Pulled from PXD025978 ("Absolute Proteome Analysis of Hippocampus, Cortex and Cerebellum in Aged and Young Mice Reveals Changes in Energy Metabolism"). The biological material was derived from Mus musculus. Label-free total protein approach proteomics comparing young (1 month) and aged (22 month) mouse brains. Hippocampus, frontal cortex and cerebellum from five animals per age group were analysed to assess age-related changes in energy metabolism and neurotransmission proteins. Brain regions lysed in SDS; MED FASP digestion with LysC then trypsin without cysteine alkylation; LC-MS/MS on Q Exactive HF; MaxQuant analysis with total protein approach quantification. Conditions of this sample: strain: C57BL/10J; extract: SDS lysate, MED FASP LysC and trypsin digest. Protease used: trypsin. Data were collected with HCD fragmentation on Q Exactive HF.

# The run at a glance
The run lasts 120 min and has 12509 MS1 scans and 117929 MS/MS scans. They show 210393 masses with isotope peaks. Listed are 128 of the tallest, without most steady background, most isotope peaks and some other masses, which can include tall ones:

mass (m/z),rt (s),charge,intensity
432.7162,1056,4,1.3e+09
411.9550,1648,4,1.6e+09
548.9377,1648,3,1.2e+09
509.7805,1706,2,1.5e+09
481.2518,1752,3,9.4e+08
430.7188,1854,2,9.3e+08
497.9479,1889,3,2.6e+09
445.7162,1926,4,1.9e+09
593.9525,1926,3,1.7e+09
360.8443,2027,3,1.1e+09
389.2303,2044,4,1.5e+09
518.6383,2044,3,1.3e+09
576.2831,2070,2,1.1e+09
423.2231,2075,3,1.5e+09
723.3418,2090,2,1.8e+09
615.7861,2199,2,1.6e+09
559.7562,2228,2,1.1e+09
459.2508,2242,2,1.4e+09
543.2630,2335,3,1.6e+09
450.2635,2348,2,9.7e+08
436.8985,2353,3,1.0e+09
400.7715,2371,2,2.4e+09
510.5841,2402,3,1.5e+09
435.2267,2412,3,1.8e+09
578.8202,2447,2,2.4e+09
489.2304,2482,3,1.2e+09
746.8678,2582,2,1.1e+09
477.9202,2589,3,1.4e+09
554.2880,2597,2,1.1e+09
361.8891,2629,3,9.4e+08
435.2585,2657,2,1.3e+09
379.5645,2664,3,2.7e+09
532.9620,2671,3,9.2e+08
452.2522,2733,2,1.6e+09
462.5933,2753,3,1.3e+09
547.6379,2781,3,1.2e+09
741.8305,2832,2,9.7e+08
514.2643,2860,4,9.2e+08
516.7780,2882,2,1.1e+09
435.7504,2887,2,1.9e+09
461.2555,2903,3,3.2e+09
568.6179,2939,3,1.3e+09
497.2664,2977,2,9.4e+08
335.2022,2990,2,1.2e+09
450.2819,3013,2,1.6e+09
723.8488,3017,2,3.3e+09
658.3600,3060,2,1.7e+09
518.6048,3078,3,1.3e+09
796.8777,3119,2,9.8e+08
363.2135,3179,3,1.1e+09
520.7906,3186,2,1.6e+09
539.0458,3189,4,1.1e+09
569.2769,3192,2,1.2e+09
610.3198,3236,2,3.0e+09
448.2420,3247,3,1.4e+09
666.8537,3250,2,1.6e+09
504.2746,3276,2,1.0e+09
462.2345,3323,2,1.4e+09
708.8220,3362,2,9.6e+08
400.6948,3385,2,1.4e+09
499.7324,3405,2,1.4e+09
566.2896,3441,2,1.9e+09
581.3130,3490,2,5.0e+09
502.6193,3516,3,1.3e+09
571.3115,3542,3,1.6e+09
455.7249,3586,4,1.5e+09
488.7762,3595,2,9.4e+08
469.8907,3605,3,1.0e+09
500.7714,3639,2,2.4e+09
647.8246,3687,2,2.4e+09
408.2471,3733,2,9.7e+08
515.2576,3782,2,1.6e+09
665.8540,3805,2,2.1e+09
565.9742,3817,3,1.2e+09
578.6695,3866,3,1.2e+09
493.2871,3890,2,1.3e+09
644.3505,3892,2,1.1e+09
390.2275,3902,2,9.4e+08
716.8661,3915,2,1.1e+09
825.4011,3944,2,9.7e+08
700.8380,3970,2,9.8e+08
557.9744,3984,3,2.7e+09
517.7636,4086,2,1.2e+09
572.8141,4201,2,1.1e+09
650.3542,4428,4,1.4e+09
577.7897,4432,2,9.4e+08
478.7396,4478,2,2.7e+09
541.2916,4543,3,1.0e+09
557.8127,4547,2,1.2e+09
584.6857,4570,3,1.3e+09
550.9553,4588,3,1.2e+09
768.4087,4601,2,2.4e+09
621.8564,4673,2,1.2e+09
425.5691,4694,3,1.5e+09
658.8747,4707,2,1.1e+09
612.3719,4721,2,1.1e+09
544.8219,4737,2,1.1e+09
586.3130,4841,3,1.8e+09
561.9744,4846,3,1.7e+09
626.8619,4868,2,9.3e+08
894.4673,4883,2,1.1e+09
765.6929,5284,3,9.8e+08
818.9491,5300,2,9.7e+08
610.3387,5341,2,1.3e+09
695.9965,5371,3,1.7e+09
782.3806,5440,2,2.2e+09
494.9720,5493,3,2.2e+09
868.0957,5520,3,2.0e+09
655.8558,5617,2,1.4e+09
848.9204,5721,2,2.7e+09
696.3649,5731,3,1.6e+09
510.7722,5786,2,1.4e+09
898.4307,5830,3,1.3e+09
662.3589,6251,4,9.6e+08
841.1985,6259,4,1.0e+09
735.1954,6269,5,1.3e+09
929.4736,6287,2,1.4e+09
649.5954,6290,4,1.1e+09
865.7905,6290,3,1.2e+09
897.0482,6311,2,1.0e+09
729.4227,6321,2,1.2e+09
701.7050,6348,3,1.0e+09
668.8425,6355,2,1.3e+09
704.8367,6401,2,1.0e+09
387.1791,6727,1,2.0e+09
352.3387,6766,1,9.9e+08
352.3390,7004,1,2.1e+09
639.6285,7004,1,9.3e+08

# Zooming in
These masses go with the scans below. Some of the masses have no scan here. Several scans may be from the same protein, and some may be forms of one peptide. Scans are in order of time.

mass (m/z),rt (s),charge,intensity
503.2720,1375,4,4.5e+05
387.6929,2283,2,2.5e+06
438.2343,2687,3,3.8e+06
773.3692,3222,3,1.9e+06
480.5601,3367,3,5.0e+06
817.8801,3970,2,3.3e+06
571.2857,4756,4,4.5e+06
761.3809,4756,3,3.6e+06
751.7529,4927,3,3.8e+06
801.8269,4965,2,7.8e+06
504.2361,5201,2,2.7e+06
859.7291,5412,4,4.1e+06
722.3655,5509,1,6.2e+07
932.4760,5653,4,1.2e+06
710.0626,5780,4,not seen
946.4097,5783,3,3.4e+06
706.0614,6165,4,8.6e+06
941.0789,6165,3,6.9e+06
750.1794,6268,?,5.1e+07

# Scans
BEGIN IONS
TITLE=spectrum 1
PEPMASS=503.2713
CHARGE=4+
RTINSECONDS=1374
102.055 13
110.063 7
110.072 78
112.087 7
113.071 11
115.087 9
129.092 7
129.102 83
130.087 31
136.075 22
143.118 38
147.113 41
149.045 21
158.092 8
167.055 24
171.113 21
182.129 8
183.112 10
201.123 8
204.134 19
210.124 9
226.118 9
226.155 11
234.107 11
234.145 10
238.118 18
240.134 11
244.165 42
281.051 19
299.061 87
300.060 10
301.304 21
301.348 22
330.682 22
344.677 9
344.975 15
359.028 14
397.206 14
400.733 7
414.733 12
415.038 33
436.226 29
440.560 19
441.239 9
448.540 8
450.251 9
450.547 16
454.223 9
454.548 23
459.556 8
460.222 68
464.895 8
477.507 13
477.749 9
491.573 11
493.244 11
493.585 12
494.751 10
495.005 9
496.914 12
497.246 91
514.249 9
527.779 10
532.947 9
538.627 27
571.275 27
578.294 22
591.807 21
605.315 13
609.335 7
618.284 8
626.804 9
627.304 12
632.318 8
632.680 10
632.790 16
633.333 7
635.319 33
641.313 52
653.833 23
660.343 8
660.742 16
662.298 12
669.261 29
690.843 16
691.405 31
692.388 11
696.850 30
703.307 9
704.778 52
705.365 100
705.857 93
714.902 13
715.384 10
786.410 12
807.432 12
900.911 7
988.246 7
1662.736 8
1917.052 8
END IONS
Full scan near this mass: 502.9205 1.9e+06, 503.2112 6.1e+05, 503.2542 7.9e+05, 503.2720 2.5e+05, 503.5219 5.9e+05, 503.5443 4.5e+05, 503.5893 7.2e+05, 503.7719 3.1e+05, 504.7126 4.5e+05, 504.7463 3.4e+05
Ion assignments: 129.102 = y1-H2O+ | 110.072 = Imm-H | 147.113 = y1+ | 691.405 = b6+ | 130.087 = y1-NH3+ | 538.627 = b15+++ | 136.075 = Imm-Y | 591.807 = y11++ | 440.560 = y12+++ | 397.206 = y3+ | 414.733 = b7++ | 807.432 = b15++ | 632.680 = y17+++ | 234.145 = y2+ | 441.239 = b8-H2O++ | 450.251 = b8++ | 158.092 = a2+ | 660.343 = y12++ | 112.087 = Imm-R-NH3
Best candidate: NAIRVHHALATRASDYSK - strong, 90%

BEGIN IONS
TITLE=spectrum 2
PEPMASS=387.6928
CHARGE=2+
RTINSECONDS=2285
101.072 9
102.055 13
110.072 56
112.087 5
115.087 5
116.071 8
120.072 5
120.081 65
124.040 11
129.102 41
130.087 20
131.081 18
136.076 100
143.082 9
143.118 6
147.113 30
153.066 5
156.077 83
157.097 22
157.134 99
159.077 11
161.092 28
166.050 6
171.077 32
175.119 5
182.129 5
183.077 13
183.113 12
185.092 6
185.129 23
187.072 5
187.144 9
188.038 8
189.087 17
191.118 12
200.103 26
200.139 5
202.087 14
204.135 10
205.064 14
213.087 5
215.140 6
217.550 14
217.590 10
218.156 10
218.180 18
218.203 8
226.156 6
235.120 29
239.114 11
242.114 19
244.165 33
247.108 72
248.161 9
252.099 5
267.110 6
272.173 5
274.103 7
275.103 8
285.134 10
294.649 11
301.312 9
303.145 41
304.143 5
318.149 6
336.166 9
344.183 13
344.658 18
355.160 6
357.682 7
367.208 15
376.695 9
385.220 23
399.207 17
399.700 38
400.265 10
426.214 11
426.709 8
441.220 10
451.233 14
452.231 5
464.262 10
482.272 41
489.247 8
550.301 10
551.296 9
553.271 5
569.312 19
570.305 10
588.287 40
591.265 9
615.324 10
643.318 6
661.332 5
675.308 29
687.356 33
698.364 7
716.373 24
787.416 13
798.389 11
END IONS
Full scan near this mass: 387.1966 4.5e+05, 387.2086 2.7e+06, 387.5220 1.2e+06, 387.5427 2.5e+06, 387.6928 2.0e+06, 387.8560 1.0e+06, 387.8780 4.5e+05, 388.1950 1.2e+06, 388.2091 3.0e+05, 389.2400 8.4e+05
Ion assignments: 156.077 = y1+ | 120.081 = Imm-F | 110.072 = Imm-H | 303.145 = y2+ | 129.102 = a2+ | 675.308 = y6+ | 157.097 = b2+ | 102.055 = Imm-E | 285.134 = y2-H2O+ | 489.247 = y4+ | 274.103 = int(GES) | 355.160 = b4-H2O+
Best candidate: VGESVFH - moderate, 65%

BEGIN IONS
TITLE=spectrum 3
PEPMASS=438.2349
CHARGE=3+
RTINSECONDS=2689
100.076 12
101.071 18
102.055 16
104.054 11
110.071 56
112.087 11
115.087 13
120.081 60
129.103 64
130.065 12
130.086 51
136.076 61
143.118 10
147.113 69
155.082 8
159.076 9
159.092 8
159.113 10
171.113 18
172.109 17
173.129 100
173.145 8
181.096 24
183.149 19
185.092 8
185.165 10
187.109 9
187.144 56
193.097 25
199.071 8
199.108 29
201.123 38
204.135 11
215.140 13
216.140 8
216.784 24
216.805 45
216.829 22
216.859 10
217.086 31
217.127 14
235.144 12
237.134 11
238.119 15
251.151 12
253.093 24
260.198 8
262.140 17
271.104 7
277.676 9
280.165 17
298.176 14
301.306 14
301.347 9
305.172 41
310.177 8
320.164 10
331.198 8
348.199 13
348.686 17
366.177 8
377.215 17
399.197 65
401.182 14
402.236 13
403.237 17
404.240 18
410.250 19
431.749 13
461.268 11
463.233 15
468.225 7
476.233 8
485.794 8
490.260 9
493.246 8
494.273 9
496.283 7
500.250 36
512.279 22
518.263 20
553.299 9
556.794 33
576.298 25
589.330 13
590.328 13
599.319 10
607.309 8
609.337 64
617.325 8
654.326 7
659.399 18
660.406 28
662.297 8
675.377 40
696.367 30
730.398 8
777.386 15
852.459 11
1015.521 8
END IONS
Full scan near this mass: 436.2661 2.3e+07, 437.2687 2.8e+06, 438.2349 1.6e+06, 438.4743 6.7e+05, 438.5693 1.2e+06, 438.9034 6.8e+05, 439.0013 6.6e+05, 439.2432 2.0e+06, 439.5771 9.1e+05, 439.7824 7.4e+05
Ion assignments: 147.113 = y1+ | 399.197 = y3+ | 609.337 = y5+ | 129.103 = y1-H2O+ | 136.076 = Imm-Y | 110.071 = Imm-H | 130.086 = y1-NH3+ | 305.172 = y5++ | 500.250 = b5-H2O+ | 696.367 = y6+ | 199.108 = b2+ | 181.096 = b2-H2O+ | 512.279 = y4+ | 518.263 = b5+ | 171.113 = a2+ | 280.165 = b3-H2O+ | 348.686 = y6++ | 262.140 = y2+ | 463.233 = int(PIHD) | 298.176 = b3+ | 589.330 = a6+ | 852.459 = y8+ | 599.319 = b6-H2O+ | 494.273 = y4-H2O+ | 617.325 = b6+ | 366.177 = int(IHD) | 1015.521 = y9+
Best candidate: PTVYGVSPIHDK - very strong, 99%

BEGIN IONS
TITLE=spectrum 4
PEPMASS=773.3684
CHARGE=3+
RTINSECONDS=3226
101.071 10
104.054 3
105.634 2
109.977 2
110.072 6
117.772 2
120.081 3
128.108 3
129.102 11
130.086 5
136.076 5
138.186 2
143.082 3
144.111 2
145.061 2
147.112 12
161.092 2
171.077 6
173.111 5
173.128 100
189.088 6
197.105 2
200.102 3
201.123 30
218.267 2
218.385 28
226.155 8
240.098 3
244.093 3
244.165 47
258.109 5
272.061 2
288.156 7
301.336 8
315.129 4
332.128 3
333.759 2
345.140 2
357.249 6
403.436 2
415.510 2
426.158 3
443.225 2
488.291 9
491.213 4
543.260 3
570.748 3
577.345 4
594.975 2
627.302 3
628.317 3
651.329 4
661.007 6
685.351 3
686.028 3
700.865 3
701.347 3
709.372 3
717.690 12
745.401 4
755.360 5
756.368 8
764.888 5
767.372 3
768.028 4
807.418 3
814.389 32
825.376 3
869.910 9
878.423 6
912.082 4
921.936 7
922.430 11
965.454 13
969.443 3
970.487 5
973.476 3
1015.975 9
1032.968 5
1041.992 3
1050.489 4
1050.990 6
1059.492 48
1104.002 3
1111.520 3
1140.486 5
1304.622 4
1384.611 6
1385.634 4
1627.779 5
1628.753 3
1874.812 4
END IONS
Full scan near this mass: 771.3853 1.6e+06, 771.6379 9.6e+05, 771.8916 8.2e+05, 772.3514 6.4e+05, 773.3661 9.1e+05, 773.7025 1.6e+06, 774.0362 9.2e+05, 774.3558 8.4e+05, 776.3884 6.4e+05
Ion assignments: 173.128 = a2+ | 1059.492 = y19++ | 244.165 = y2+ | 814.389 = y14++ | 201.123 = b2+ | 965.454 = y17++ | 147.112 = y1+ | 922.430 = y16++ isotope | 129.102 = y1-H2O+ | 101.071 = Imm-Q | 1015.975 = y18++ | 488.291 = y4+ | 869.910 = y15-NH3++ | 226.155 = y2-H2O+ | 921.936 = y16++ | 288.156 = b3+ | 189.088 = int(ST) | 878.423 = y15++ | 171.077 = int(ST-H2O) | 357.249 = y3+ | 1050.990 = y19-H2O++ isotope | 130.086 = y1-NH3+ | 1627.779 = y14+ | 1050.489 = y19-H2O++ | 244.093 = int(EN) | 104.054 = Imm-M | 767.372 = parent-H2O+++ | 701.347 = y12++ | 161.092 = int(ST-CO)
Best candidate: TVSTSSQPEENVDRANDMLPK - very strong, 99%

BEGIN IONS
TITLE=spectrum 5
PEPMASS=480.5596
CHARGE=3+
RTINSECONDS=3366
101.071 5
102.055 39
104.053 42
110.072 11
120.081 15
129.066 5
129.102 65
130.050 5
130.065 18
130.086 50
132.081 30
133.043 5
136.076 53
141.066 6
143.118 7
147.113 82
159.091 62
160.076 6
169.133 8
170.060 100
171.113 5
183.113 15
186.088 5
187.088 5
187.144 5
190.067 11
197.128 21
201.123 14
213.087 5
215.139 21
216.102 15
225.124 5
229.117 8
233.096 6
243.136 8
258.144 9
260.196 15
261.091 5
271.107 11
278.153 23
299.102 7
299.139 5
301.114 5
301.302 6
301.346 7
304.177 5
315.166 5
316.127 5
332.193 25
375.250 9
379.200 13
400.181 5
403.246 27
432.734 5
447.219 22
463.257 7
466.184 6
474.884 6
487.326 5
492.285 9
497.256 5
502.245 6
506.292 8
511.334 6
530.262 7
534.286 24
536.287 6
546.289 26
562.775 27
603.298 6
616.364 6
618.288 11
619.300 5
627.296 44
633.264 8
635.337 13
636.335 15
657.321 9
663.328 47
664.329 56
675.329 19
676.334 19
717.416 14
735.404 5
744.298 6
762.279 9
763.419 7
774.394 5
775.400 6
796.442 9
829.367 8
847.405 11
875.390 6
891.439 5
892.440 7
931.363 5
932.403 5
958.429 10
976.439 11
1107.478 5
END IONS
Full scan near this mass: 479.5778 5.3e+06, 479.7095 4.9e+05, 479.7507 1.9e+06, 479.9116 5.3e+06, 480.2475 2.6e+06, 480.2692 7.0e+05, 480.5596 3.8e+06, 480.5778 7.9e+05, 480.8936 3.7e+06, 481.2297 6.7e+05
Ion assignments: 147.113 = y1+ | 129.102 = y1-H2O+ | 159.091 = Imm-W | 130.086 = y1-NH3+ | 627.296 = y10++ | 104.053 = Imm-M | 102.055 = Imm-E | 562.775 = y9++ | 278.153 = y2+ | 379.200 = y3+ | 618.288 = y10-H2O++ | 492.285 = y4+ | 474.884 = parent-NH3+++ | 466.184 = b7-NH3++ | 497.256 = y8++ | 432.734 = y7++ | 931.363 = b7-NH3+ | 316.127 = b2+
Best candidate: WEMERTDITMK - very strong, 99%
Probable co-eluting peptide: RFVMEVEVDGQK/3 at m/z 479.58, with 304.177 = b2+ | 332.193 = y3+ | 403.246 = b3+ | 447.219 = y4+ | 534.286 = b4+ | 546.289 = y5+ | 663.328 = b5+ | 675.329 = y6+ | 774.394 = y7+ | 891.439 = b7+

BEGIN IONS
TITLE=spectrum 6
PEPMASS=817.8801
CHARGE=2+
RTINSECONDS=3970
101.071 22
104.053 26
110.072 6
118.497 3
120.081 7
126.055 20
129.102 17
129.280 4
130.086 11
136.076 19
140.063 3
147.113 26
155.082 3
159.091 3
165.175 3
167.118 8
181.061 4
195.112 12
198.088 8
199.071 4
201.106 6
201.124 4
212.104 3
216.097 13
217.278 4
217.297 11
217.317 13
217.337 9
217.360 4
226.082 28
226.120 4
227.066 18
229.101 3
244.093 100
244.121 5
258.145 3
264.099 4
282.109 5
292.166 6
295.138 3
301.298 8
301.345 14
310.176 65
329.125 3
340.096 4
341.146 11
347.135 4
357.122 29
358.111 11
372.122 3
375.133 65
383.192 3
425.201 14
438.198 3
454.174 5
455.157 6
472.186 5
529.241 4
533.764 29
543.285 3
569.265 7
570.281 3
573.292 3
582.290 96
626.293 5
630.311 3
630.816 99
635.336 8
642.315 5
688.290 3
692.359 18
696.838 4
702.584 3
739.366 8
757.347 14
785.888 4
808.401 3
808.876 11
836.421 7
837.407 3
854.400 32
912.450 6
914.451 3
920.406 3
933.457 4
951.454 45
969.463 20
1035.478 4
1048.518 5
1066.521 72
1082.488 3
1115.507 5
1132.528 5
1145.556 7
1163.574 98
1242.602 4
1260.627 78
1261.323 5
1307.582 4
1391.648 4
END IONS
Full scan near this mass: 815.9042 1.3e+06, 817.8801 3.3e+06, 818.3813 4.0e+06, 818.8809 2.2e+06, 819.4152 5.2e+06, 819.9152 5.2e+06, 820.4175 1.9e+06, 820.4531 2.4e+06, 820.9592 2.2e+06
Ion assignments: 244.093 = b2+ | 630.816 = y12++ | 1163.574 = y11+ | 582.290 = y11++ | 1260.627 = y12+ | 1066.521 = y10+ | 375.133 = b3+ | 310.176 = y2+ | 951.454 = y9-H2O+ | 357.122 = b3-H2O+ | 533.764 = y10++ | 226.082 = b2-H2O+ | 104.053 = Imm-M | 147.113 = y1+ | 101.071 = a1+ | 969.463 = y9+ | 136.076 = Imm-Y | 692.359 = y6+ | 227.066 = b2-NH3+ | 129.102 = y1-H2O+ | 425.201 = y3+ | 216.097 = a2+ | 195.112 = int(PP) | 808.876 = parent-H2O++ | 130.086 = y1-NH3+ | 358.111 = b3-NH3+ | 635.336 = y5+ | 167.118 = int(PP-CO) | 1145.556 = y11-H2O+ | 292.166 = y2-H2O+ | 201.106 = int(MP-CO) | 912.450 = y8+ | 455.157 = b4-NH3+ | 472.186 = b4+ | 1048.518 = y10-H2O+ | 454.174 = b4-H2O+ | 1307.582 = b13-H2O+ | 347.135 = a3+ | 529.241 = int(PPGGYG) | 212.104 = int(PGG) | 155.082 = int(PG) | 383.192 = int(GPID) | 229.101 = int(MP) | 837.407 = y7-H2O+
Best candidate: QDMPPPGGYGPIDYK - very strong, 99%

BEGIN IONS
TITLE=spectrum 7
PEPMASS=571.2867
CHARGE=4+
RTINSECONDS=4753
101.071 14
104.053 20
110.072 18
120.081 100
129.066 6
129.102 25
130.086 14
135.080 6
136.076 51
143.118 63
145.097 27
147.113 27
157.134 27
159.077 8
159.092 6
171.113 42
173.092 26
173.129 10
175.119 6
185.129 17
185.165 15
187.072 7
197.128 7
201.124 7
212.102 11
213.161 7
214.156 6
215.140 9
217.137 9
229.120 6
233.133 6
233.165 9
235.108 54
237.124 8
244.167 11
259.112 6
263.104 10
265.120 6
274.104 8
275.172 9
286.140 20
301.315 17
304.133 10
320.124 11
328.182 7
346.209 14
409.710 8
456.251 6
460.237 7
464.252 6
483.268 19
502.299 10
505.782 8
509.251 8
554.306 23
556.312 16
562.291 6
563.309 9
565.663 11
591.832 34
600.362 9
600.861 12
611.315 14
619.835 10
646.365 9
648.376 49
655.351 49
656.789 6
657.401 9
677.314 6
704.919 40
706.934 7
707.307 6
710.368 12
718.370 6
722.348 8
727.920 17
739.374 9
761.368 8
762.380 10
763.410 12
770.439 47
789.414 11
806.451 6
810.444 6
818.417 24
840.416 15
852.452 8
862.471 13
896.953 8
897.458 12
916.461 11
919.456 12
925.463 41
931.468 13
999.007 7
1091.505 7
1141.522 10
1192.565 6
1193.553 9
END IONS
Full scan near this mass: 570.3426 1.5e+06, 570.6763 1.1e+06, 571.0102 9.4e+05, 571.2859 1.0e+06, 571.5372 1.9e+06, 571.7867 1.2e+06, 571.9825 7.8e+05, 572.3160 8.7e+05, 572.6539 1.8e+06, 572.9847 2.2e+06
Ion assignments: 120.081 = Imm-F | 143.118 = a2+ | 235.108 = int(DF-CO) | 136.076 = Imm-Y | 655.351 = y7+ | 171.113 = b2+ | 925.463 = y18++ | 145.097 = int(TA-CO) | 147.113 = y1+ | 173.092 = int(TA) | 129.102 = y1-H2O+ | 818.417 = y8+ | 554.306 = y6+ | 104.053 = Imm-M | 286.140 = b3+ | 483.268 = y5+ | 110.072 = Imm-H | 840.416 = y16++ | 130.086 = y1-NH3+ | 101.071 = int(AG-CO) | 346.209 = y4+ | 897.458 = y17++ isotope | 919.456 = y9+ | 320.124 = int(DFG) | 916.461 = y18-H2O++ | 263.104 = int(DF) | 275.172 = y3+ | 409.710 = y8++ | 896.953 = y17++ | 159.077 = int(TG) | 237.124 = int(TY-CO) | 274.104 = int(TGD) | 187.072 = int(AD) | 999.007 = y19++ | 1091.505 = y11+ | 328.182 = y7++ | 460.237 = y9++ | 201.124 = y2-NH3+ | 129.066 = int(AG) | 265.120 = int(TY) | 1192.565 = y12+
Best candidate: VADFGLSRLMTGDTYTAHAGAK - very strong, 99%

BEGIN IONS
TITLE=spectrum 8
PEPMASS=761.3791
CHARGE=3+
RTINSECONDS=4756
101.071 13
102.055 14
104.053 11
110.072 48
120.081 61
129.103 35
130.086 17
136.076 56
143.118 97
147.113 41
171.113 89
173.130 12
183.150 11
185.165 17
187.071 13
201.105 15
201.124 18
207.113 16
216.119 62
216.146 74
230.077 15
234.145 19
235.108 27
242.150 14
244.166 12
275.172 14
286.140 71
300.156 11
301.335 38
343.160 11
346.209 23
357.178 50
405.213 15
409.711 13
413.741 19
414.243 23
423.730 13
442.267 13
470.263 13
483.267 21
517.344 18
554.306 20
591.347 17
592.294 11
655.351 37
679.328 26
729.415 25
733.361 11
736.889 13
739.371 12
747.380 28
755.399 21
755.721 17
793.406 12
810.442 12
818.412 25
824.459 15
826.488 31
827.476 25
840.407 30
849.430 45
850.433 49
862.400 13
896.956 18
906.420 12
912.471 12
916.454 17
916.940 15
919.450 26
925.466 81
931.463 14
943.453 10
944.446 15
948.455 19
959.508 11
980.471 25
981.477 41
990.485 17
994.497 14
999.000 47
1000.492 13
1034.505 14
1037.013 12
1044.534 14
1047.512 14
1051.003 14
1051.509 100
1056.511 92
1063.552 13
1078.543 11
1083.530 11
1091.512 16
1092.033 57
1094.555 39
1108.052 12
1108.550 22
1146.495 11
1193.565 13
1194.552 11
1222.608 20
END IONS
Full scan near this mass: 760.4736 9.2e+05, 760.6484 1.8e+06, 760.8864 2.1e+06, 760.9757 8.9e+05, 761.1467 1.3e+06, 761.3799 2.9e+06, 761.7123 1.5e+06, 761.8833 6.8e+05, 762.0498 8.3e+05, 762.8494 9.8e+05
The same neutral mass as scan 7, at another charge and at about the same time. Recurring here: scan 7's y7+, y8+, y8++, y11+, y16++, y17++, y18++ and y19++.
Ion assignments: 143.118 = a2+ | 1056.511 = y20++ | 171.113 = b2+ | 925.466 = y18++ | 286.140 = b3+ | 120.081 = Imm-F | 1092.033 = y21++ | 136.076 = Imm-Y | 110.072 = Imm-H | 999.000 = y19++ | 147.113 = y1+ | 655.351 = y7+ | 129.103 = y1-H2O+ | 840.407 = y16++ | 818.412 = y8+ | 346.209 = y4+ | 483.267 = y5+ | 554.306 = y6+ | 896.956 = y17++ | 201.124 = y2-NH3+ | 990.485 = y19-NH3++ | 916.454 = y18-H2O++ | 130.086 = y1-NH3+ | 1091.512 = y11+ | 405.213 = int(FGLS) | 1047.512 = y20-H2O++ | 275.172 = y3+ | 423.730 = b8++ | 409.711 = y8++ | 104.053 = Imm-M
Best candidate: VADFGLSRLMTGDTYTAHAGAK - very strong, 99%
Probable co-eluting peptide: ADIGIAMGISGSDVSK/2 at m/z 760.89, with 187.071 = b2+ | 234.145 = y2+ | 300.156 = b3+ | 357.178 = b4+ | 470.263 = b5+ | 592.294 = y6+ | 679.328 = y7+ | 849.430 = y9+ | 980.471 = y10+ | 1051.509 = y11+

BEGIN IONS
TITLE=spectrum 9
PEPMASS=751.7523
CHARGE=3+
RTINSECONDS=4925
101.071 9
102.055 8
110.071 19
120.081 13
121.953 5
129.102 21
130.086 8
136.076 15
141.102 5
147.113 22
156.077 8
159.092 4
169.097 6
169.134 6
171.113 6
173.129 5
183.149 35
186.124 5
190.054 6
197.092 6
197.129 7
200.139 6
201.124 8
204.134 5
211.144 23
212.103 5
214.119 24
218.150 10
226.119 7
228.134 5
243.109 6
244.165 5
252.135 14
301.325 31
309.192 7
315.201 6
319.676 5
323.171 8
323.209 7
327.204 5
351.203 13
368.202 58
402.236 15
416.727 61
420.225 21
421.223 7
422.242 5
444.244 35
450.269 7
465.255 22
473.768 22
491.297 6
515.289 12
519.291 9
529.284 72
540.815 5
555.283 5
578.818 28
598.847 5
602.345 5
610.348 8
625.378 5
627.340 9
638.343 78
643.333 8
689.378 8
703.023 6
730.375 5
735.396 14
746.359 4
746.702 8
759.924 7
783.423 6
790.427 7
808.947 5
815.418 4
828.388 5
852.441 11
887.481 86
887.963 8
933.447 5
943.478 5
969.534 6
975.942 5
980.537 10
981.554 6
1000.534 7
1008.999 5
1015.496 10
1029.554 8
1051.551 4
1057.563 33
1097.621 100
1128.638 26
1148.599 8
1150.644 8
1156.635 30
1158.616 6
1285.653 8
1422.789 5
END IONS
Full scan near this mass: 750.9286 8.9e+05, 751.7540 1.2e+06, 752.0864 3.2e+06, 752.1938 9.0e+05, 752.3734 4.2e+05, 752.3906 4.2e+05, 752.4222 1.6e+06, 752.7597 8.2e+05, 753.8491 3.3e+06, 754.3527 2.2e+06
Ion assignments: 1097.621 = y11+ | 887.481 = y9+ | 638.343 = b6+ | 529.284 = b10++ | 416.727 = b8++ | 368.202 = b7++ | 183.149 = int(PL-CO) | 444.244 = y9++ | 1057.563 = b10+ | 1156.635 = b11+ | 578.818 = b11++ | 1128.638 = a11+ | 211.144 = int(PL) | 147.113 = y1+ | 465.255 = b9++ | 129.102 = y1-H2O+ | 420.225 = int(PPPQ) | 402.236 = y4+ | 735.396 = b7+ | 218.150 = y2+ | 519.291 = int(PPPQV) | 627.340 = b12++ | 101.071 = Imm-Q | 130.086 = y1-NH3+ | 689.378 = y7+ | 610.348 = a6+ | 201.124 = y2-NH3+ | 323.171 = int(PPQ) | 197.129 = int(PV) | 226.119 = int(PQ) | 759.924 = y15++ | 790.427 = y8+ | 315.201 = y3+ | 169.134 = int(PV-CO) | 200.139 = y2-H2O+ | 169.097 = int(PA) | 228.134 = int(QV) | 319.676 = b6++ | 602.345 = y6+ | 598.847 = y12++ | 422.242 = int(PPQV) | 141.102 = int(PA-CO) | 815.418 = b8-NH3+
Best candidate: PGRPVMPPPQVPLPTSSISPAK - very strong, 99%

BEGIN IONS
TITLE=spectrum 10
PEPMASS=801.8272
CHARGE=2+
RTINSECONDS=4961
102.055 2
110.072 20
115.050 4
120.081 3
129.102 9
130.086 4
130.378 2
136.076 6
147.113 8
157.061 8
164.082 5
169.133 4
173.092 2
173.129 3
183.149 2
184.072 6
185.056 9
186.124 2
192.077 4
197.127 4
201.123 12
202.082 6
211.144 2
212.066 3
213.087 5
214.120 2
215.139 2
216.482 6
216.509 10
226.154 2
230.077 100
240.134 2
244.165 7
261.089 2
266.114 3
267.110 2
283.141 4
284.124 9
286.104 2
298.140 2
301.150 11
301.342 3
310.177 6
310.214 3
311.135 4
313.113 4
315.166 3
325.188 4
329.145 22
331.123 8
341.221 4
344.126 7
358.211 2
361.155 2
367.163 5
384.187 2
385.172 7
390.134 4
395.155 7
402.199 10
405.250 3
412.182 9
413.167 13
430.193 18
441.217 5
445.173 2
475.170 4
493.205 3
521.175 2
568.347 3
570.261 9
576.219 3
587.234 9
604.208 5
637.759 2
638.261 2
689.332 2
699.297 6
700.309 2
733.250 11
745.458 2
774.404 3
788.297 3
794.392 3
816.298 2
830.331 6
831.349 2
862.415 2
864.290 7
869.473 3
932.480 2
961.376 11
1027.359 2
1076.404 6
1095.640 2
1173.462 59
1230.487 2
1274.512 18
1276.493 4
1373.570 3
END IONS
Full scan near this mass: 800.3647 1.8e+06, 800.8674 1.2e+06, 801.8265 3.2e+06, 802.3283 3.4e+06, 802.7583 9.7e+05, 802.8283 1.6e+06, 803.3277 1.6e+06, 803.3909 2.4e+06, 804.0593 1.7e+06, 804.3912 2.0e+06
Ion assignments: 230.077 = b2+ | 1173.462 = y9+ | 329.145 = b3+ | 430.193 = b4+ | 1274.512 = y10+ | 413.167 = b4-NH3+ | 201.123 = int(VT) | 733.250 = int(PDMMEE) | 301.150 = a3+ | 961.376 = y7+ | 402.199 = a4+ | 570.261 = y4+ | 129.102 = y1-H2O+ | 412.182 = b4-H2O+ | 587.234 = y9++ | 147.113 = y1+ | 344.126 = int(PDM) | 202.082 = a2+ | 1076.404 = y8+ | 830.331 = y6+ | 136.076 = Imm-Y | 310.177 = y2+ | 699.297 = y5+ | 213.087 = int(PD) | 441.217 = y3+ | 604.208 = int(PDMME) | 130.086 = y1-NH3+ | 311.135 = b3-H2O+ | 390.134 = int(MEE) | 475.170 = int(PDMM) | 212.066 = b2-H2O+ | 173.129 = int(VT-CO) | 1373.570 = y11+ | 638.261 = y10++ isotope | 637.759 = y10++ | 521.175 = int(MMEE) | 102.055 = Imm-E | 261.089 = int(ME) | 445.173 = int(TPDM)
Best candidate: NN(deam)VTPDMMEEMYK - strong, 85%; N(deam)NVTPDMMEEMYK - very weak, 15%

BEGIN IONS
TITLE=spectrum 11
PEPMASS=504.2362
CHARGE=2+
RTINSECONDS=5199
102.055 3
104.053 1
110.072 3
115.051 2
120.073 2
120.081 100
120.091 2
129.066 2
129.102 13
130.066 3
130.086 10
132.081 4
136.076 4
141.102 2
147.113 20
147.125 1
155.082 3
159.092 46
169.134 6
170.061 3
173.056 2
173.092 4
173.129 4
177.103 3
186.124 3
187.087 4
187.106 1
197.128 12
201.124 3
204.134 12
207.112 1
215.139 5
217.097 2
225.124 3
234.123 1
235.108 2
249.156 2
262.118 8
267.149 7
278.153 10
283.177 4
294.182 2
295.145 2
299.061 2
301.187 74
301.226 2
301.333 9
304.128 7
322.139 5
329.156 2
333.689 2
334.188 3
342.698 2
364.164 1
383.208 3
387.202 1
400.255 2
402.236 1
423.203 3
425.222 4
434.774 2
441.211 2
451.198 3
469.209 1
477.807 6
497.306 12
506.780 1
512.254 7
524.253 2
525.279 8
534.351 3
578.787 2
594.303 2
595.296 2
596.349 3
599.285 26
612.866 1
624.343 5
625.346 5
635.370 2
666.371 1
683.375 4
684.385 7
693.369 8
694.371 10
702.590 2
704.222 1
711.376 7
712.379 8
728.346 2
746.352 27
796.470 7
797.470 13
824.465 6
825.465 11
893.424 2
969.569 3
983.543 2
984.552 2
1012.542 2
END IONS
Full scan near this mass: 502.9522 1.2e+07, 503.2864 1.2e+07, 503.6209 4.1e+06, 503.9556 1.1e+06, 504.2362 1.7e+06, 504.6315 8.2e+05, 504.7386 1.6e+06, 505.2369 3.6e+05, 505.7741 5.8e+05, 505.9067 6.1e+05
Ion assignments: 120.081 = Imm-F | 746.352 = y6+ | 599.285 = y5+ | 147.113 = y1+ | 129.102 = y1-H2O+ | 130.086 = y1-NH3+ | 278.153 = y2+ | 262.118 = b3+ | 304.128 = int(FSS-H2O) | 512.254 = y4+ | 322.139 = int(FSS) | 425.222 = y3+ | 115.051 = b2+ | 893.424 = y7+ | 728.346 = y6-H2O+ | 234.123 = a3+ | 104.053 = Imm-M | 469.209 = int(FFSS)
Best candidate: GGFFSSFMK - very strong, 99%
Probable co-eluting peptide: DRGPVVSLWPVPGK/3 at m/z 502.95, with 204.134 = y2+ | 301.187 = y3+ | 329.156 = b3+ | 400.255 = y4+ | 497.306 = y5+ | 525.279 = b5+ | 624.343 = b6+ | 711.376 = b7+ | 796.470 = y7+ | 824.465 = b8+

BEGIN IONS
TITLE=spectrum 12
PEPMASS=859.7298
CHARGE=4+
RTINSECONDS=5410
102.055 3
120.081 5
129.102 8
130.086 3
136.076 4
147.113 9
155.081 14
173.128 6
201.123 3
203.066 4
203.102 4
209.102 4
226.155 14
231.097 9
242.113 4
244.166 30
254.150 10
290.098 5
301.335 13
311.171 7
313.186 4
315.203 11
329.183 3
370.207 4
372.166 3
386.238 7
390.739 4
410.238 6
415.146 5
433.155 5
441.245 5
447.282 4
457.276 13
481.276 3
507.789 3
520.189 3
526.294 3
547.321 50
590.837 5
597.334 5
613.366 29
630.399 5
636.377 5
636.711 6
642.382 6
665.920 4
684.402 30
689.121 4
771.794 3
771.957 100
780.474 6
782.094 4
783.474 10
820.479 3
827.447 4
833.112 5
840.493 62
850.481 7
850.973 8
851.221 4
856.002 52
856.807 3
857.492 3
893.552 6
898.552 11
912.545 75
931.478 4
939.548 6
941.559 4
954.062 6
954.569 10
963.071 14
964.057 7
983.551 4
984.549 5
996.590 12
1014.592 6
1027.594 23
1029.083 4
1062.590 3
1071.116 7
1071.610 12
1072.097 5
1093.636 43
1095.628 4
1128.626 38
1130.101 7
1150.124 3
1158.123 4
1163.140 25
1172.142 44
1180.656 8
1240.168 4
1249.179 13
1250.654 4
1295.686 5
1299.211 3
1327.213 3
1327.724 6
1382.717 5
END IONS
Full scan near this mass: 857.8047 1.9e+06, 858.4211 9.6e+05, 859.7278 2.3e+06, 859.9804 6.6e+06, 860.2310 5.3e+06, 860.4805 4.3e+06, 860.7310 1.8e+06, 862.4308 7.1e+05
Ion assignments: 771.957 = b15++ | 912.545 = b18++ | 840.493 = y10+ | 856.002 = b17++ | 547.321 = y13++ | 1172.142 = b23++ | 1093.636 = y13+ | 1128.626 = b22++ | 244.166 = y2+ | 684.402 = y8+ | 613.366 = y7+ | 1163.140 = b23-H2O++ | 1027.594 = b20++ | 226.155 = y2-H2O+ | 963.071 = b19++ | 155.081 = int(PG) | 457.276 = y5+ | 1249.179 = b25++ | 996.590 = y12+ | 1071.610 = b21++ isotope | 315.203 = y3+ | 954.569 = b19-NH3++ | 254.150 = int(PGV) | 783.474 = y9+ | 231.097 = int(TE) | 147.113 = y1+ | 129.102 = y1-H2O+ | 1180.656 = y14+ | 1071.116 = b21++ | 386.238 = y4+ | 311.171 = int(PGVG) | 780.474 = b8+ | 1327.724 = b27++ isotope | 954.062 = b19-H2O++ | 893.552 = b9+ | 642.382 = b19+++ | 410.238 = int(PGVGV) | 939.548 = y11+ | 833.112 = b25+++ | 630.399 = b12++ | 290.098 = int(SDS) | 590.837 = y14++ | 1382.717 = y16+ | 1295.686 = y15+ | 433.155 = int(TESD) | 203.066 = int(SD) | 313.186 = int(GVGV) | 665.920 = b13++ | 390.739 = b8++ | 447.282 = b9++ | 203.102 = int(TE-CO) | 242.113 = int(SPG) | 1240.168 = b25-H2O++ | 1327.213 = b27++ | 1062.590 = b21-NH3++ | 102.055 = Imm-E | 820.479 = b16++ | 481.276 = int(PGVGVA) | 130.086 = y1-NH3+
Best candidate: LLPRGATALPLRAPDPAITESDSPGVGVAGVAAAPK - very strong, 99%

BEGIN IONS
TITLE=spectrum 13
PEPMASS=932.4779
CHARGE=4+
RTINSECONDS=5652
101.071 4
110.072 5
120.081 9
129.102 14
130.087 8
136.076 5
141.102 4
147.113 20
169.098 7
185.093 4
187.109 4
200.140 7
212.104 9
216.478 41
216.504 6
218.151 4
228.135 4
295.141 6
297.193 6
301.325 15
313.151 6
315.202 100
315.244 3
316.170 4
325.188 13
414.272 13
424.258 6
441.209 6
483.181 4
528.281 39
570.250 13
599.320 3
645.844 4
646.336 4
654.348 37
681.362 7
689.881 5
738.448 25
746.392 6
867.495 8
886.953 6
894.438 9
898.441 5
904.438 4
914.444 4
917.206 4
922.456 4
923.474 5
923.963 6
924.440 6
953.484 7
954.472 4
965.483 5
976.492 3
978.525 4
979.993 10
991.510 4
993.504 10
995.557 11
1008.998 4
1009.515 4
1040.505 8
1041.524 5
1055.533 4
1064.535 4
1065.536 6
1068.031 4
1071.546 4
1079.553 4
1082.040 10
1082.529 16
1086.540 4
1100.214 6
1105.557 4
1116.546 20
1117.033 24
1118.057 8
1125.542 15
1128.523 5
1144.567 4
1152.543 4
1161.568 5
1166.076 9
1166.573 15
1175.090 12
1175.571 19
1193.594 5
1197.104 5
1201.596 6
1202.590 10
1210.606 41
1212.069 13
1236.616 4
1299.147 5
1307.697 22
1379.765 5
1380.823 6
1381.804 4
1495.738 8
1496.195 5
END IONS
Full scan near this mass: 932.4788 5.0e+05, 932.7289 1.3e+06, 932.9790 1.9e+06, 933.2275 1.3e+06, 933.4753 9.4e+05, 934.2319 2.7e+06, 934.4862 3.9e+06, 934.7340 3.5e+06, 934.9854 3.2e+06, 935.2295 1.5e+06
Ion assignments: 315.202 = y3+ | 1210.606 = b23++ | 654.348 = y12++ | 738.448 = y7+ | 1117.033 = b21-NH3++ | 1307.697 = y12+ | 1116.546 = b21-H2O++ | 147.113 = y1+ | 1125.542 = b21++ | 1166.573 = b22-NH3++ | 129.102 = y1-H2O+ | 325.188 = int(PNL) | 414.272 = y4+ | 570.250 = int(PSQQE) | 1175.090 = b22++ | 995.557 = y9+ | 1082.040 = b20++ | 979.993 = b18++ | 1166.076 = b22-H2O++ | 120.081 = Imm-F | 212.104 = int(PN) | 867.495 = y8+ | 1040.505 = b9+ | 130.087 = y1-NH3+ | 169.098 = int(AP) | 200.140 = y2-H2O+ | 681.362 = y13-NH3++ | 953.484 = b8+ | 1201.596 = b23-H2O++ | 441.209 = int(PSQQ) | 297.193 = y3-H2O+ | 313.151 = int(PSQ) | 295.141 = int(PSQ-H2O) | 886.953 = b16++ | 424.258 = int(PNLV) | 136.076 = Imm-Y | 689.881 = y13++ | 110.072 = Imm-H | 1193.594 = y11-NH3+ | 922.456 = b17++ | 101.071 = Imm-Q | 141.102 = int(AP-CO) | 185.093 = int(SP) | 218.151 = y2+ | 978.525 = y9-NH3+ | 645.844 = y12-NH3++ | 1236.616 = b11+ | 187.109 = int(SV) | 228.135 = int(NL)
Best candidate: KYELTGNFSPVASLQHADGFSVAPSQQEPNLVPAK - very strong, 99%

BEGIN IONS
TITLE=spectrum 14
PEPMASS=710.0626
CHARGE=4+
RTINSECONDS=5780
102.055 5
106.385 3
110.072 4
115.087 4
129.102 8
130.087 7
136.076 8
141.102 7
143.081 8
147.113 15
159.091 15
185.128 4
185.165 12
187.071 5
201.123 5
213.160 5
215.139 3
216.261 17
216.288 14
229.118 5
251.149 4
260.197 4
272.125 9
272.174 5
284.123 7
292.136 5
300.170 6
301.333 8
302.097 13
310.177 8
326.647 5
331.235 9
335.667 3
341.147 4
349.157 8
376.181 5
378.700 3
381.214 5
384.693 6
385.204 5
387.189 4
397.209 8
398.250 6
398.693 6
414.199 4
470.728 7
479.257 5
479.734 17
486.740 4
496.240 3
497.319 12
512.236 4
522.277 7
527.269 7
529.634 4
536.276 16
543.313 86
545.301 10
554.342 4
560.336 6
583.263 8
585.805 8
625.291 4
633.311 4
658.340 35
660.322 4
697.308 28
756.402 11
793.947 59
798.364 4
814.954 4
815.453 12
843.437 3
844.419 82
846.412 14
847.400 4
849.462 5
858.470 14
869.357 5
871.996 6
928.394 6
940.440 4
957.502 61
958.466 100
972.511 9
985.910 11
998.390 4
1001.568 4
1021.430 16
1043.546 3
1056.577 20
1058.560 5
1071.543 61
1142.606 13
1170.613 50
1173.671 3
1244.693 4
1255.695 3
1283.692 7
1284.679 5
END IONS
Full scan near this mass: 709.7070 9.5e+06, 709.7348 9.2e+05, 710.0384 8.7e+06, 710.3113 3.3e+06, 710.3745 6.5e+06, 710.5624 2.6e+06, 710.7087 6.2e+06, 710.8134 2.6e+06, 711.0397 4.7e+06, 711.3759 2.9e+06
Ion assignments: 697.308 = b6+ | 1021.430 = y16++ | 147.113 = y1+ | 985.910 = y15++ | 349.157 = b6++ | 136.076 = Imm-Y | 129.102 = y1-H2O+ | 310.177 = y2+ | 583.263 = b5+ | 130.087 = y1-NH3+ | 398.693 = b7++ | 928.394 = y14++ | 869.357 = y7+ | 292.136 = b5++ | 381.214 = y3+ | 102.055 = Imm-E | 798.364 = b13++ | 110.072 = Imm-H | 633.311 = b6-CH4SO+ | 625.291 = y5+ | 251.149 = b2+ | 998.390 = y8+ | 496.240 = y4+
Best candidate: HIM(ox)GQNVADYMRYLMEEDEDAYK - strong, 90%
Probable co-eluting peptide: GRIAVGSDSDLVIWDPDALK/3 at m/z 709.70, with 260.197 = y2+ | 331.235 = y3+ | 398.250 = b4+ | 497.319 = b5+ | 543.313 = y5+ | 554.342 = b6+ | 658.340 = y6+ | 756.402 = b8+ | 843.437 = b9+ | 844.419 = y7+ | 957.502 = y8+ | 1056.577 = y9+ | 1071.543 = b11+ | 1170.613 = b12+ | 1283.692 = b13+ | 1284.679 = y11+

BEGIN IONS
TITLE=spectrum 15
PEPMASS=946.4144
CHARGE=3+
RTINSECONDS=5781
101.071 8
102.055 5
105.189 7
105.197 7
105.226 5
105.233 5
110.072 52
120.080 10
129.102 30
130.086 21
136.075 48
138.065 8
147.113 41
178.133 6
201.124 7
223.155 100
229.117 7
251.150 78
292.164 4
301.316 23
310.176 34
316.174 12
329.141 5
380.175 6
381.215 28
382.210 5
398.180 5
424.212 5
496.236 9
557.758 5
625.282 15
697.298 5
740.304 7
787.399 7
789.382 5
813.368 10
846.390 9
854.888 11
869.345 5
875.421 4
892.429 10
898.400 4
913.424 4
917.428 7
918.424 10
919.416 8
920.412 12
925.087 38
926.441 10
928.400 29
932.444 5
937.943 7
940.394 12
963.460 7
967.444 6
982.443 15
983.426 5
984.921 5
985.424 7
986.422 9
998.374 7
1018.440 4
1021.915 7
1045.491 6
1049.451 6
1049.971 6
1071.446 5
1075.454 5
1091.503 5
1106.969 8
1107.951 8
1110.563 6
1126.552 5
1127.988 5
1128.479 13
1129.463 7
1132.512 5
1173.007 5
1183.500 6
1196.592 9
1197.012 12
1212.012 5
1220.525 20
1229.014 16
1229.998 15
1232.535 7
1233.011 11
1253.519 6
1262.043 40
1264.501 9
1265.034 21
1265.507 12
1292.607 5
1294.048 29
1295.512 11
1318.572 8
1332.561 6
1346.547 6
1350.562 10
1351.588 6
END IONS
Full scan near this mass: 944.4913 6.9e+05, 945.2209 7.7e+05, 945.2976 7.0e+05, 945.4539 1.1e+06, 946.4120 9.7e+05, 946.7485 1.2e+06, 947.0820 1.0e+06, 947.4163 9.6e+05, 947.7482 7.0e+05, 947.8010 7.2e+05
Same neutral mass as scan 14, at another charge and at about the same time. The peaks in common include that scan's b6+, y1+, y2+, y3+, y4+, y5+, y7+ and y14++.
Ion assignments: 223.155 = a2+ | 251.150 = b2+ | 110.072 = Imm-H | 136.075 = Imm-Y | 147.113 = y1+ | 1262.043 = y21-CH4SO++ | 310.176 = y2+ | 129.102 = y1-H2O+ | 1294.048 = y21++ | 928.400 = y14++ | 381.215 = y3+ | 130.086 = y1-NH3+ | 1220.525 = y20++ | 1229.014 = b20++ | 982.443 = b9+ | 625.282 = y5+ | 1128.479 = b10-NH3+ | 940.394 = parent-H2O+++ | 920.412 = b15++ | 854.888 = b14++ | 1350.562 = y22++ | 496.236 = y4+ | 846.390 = b14-NH3++ | 1106.969 = b18++ | 101.071 = Imm-Q | 740.304 = y6+ | 380.175 = b3-H2O+ | 1183.500 = y19-NH3++ | 1049.451 = b17++ | 869.345 = y7+ | 102.055 = Imm-E | 1127.988 = y18++ | 697.298 = b6+ | 1212.012 = y20-NH3++ | 398.180 = b3+ | 292.164 = y2-H2O+
Best candidate: HIM(ox)GQNVADYMRYLMEEDEDAYK - very strong, 99%

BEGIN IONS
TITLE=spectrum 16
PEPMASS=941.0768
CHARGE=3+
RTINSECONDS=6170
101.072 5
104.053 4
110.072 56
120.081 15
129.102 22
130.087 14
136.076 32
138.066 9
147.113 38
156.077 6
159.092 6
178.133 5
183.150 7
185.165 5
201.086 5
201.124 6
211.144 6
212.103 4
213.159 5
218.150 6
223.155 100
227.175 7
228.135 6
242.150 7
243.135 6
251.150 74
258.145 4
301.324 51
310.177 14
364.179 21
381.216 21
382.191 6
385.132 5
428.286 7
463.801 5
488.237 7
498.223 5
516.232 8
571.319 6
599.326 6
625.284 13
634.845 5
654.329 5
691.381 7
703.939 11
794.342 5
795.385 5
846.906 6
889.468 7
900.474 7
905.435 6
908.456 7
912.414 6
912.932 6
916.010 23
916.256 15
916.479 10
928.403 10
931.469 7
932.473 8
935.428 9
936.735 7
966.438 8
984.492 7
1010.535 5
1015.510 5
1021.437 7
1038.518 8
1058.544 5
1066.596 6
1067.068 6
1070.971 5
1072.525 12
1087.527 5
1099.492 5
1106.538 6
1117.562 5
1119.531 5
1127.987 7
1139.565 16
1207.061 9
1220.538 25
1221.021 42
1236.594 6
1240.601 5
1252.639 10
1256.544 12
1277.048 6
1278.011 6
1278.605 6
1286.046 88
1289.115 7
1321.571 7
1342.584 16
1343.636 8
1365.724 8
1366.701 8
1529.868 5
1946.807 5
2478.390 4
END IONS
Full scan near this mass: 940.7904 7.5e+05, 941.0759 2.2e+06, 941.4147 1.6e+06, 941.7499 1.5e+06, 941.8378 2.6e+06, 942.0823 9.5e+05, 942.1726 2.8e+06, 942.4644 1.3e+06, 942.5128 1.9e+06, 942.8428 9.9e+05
Relative to scan 14, the neutral mass is about 16.01 Da lighter. The peaks in common include scan 14's b2+, y1+, y2+, y3+, y5+, y14++ and y16++.
Ion assignments: 223.155 = a2+ | 1286.046 = y21++ | 251.150 = b2+ | 110.072 = Imm-H | 1221.021 = b20++ | 147.113 = y1+ | 136.076 = Imm-Y | 1220.538 = y20++ | 129.102 = y1-H2O+ | 381.216 = y3+ | 364.179 = b3-H2O+ | 1342.584 = y22++ | 130.087 = y1-NH3+ | 310.177 = y2+ | 625.284 = y5+ | 1256.544 = b21++ | 928.403 = y14++ | 966.438 = b9+ | 1127.987 = y18++ | 1021.437 = y16++ | 1277.048 = y21-H2O++ | 846.906 = b14++ | 912.414 = b15++ | 382.191 = b3+ | 1070.971 = y17++ | 101.072 = Imm-Q | 104.053 = Imm-M
Best candidate: HIMGQNVADYMRYLMEEDEDAYK - very strong, 99%

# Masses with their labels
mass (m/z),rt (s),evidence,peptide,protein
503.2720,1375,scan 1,NAIRVHHALATRASDYSK,Psd2
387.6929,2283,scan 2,VGESVFH (uncertain),"Ndufa13, if the peptide is right"
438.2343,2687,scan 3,PTVYGVSPIHDK,Abl2
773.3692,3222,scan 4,TVSTSSQPEENVDRANDMLPK,Abl2
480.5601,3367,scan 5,WEMERTDITMK,Abl2 (or a close relative)
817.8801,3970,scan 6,QDMPPPGGYGPIDYK,Ndufa13
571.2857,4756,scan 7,VADFGLSRLMTGDTYTAHAGAK,Abl2 (or a close relative)
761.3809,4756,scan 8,VADFGLSRLMTGDTYTAHAGAK,Abl2 (or a close relative)
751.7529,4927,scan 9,PGRPVMPPPQVPLPTSSISPAK,Abl2
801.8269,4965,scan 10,NN(deam)VTPDMMEEMYK (site uncertain),Rpl5
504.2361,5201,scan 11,GGFFSSFMK,Abl2
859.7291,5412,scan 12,LLPRGATALPLRAPDPAITESDSPGVGVAGVAAAPK,Abl2
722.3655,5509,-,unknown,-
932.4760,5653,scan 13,KYELTGNFSPVASLQHADGFSVAPSQQEPNLVPAK,a variant or close relative of Abl2
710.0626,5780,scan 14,HIM(ox)GQNVADYMRYLMEEDEDAYK,Rpl5
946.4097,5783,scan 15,HIM(ox)GQNVADYMRYLMEEDEDAYK,Rpl5
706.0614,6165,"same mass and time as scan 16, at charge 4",HIMGQNVADYMRYLMEEDEDAYK,Rpl5
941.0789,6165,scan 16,HIMGQNVADYMRYLMEEDEDAYK,Rpl5
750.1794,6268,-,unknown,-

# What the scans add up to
- Scans 3, 4, 5, 7, 8, 9, 11, 12 and 13: 8 peptides of Tyrosine-protein kinase ABL2 (Abl2, Q4JIM5) or of its close relatives.
- Scans 10, 14, 15 and 16: 2 peptides of Large ribosomal subunit protein uL18 (Rpl5, P47962). These scans cover residues 198-220 and 229-241 of its 297 residues.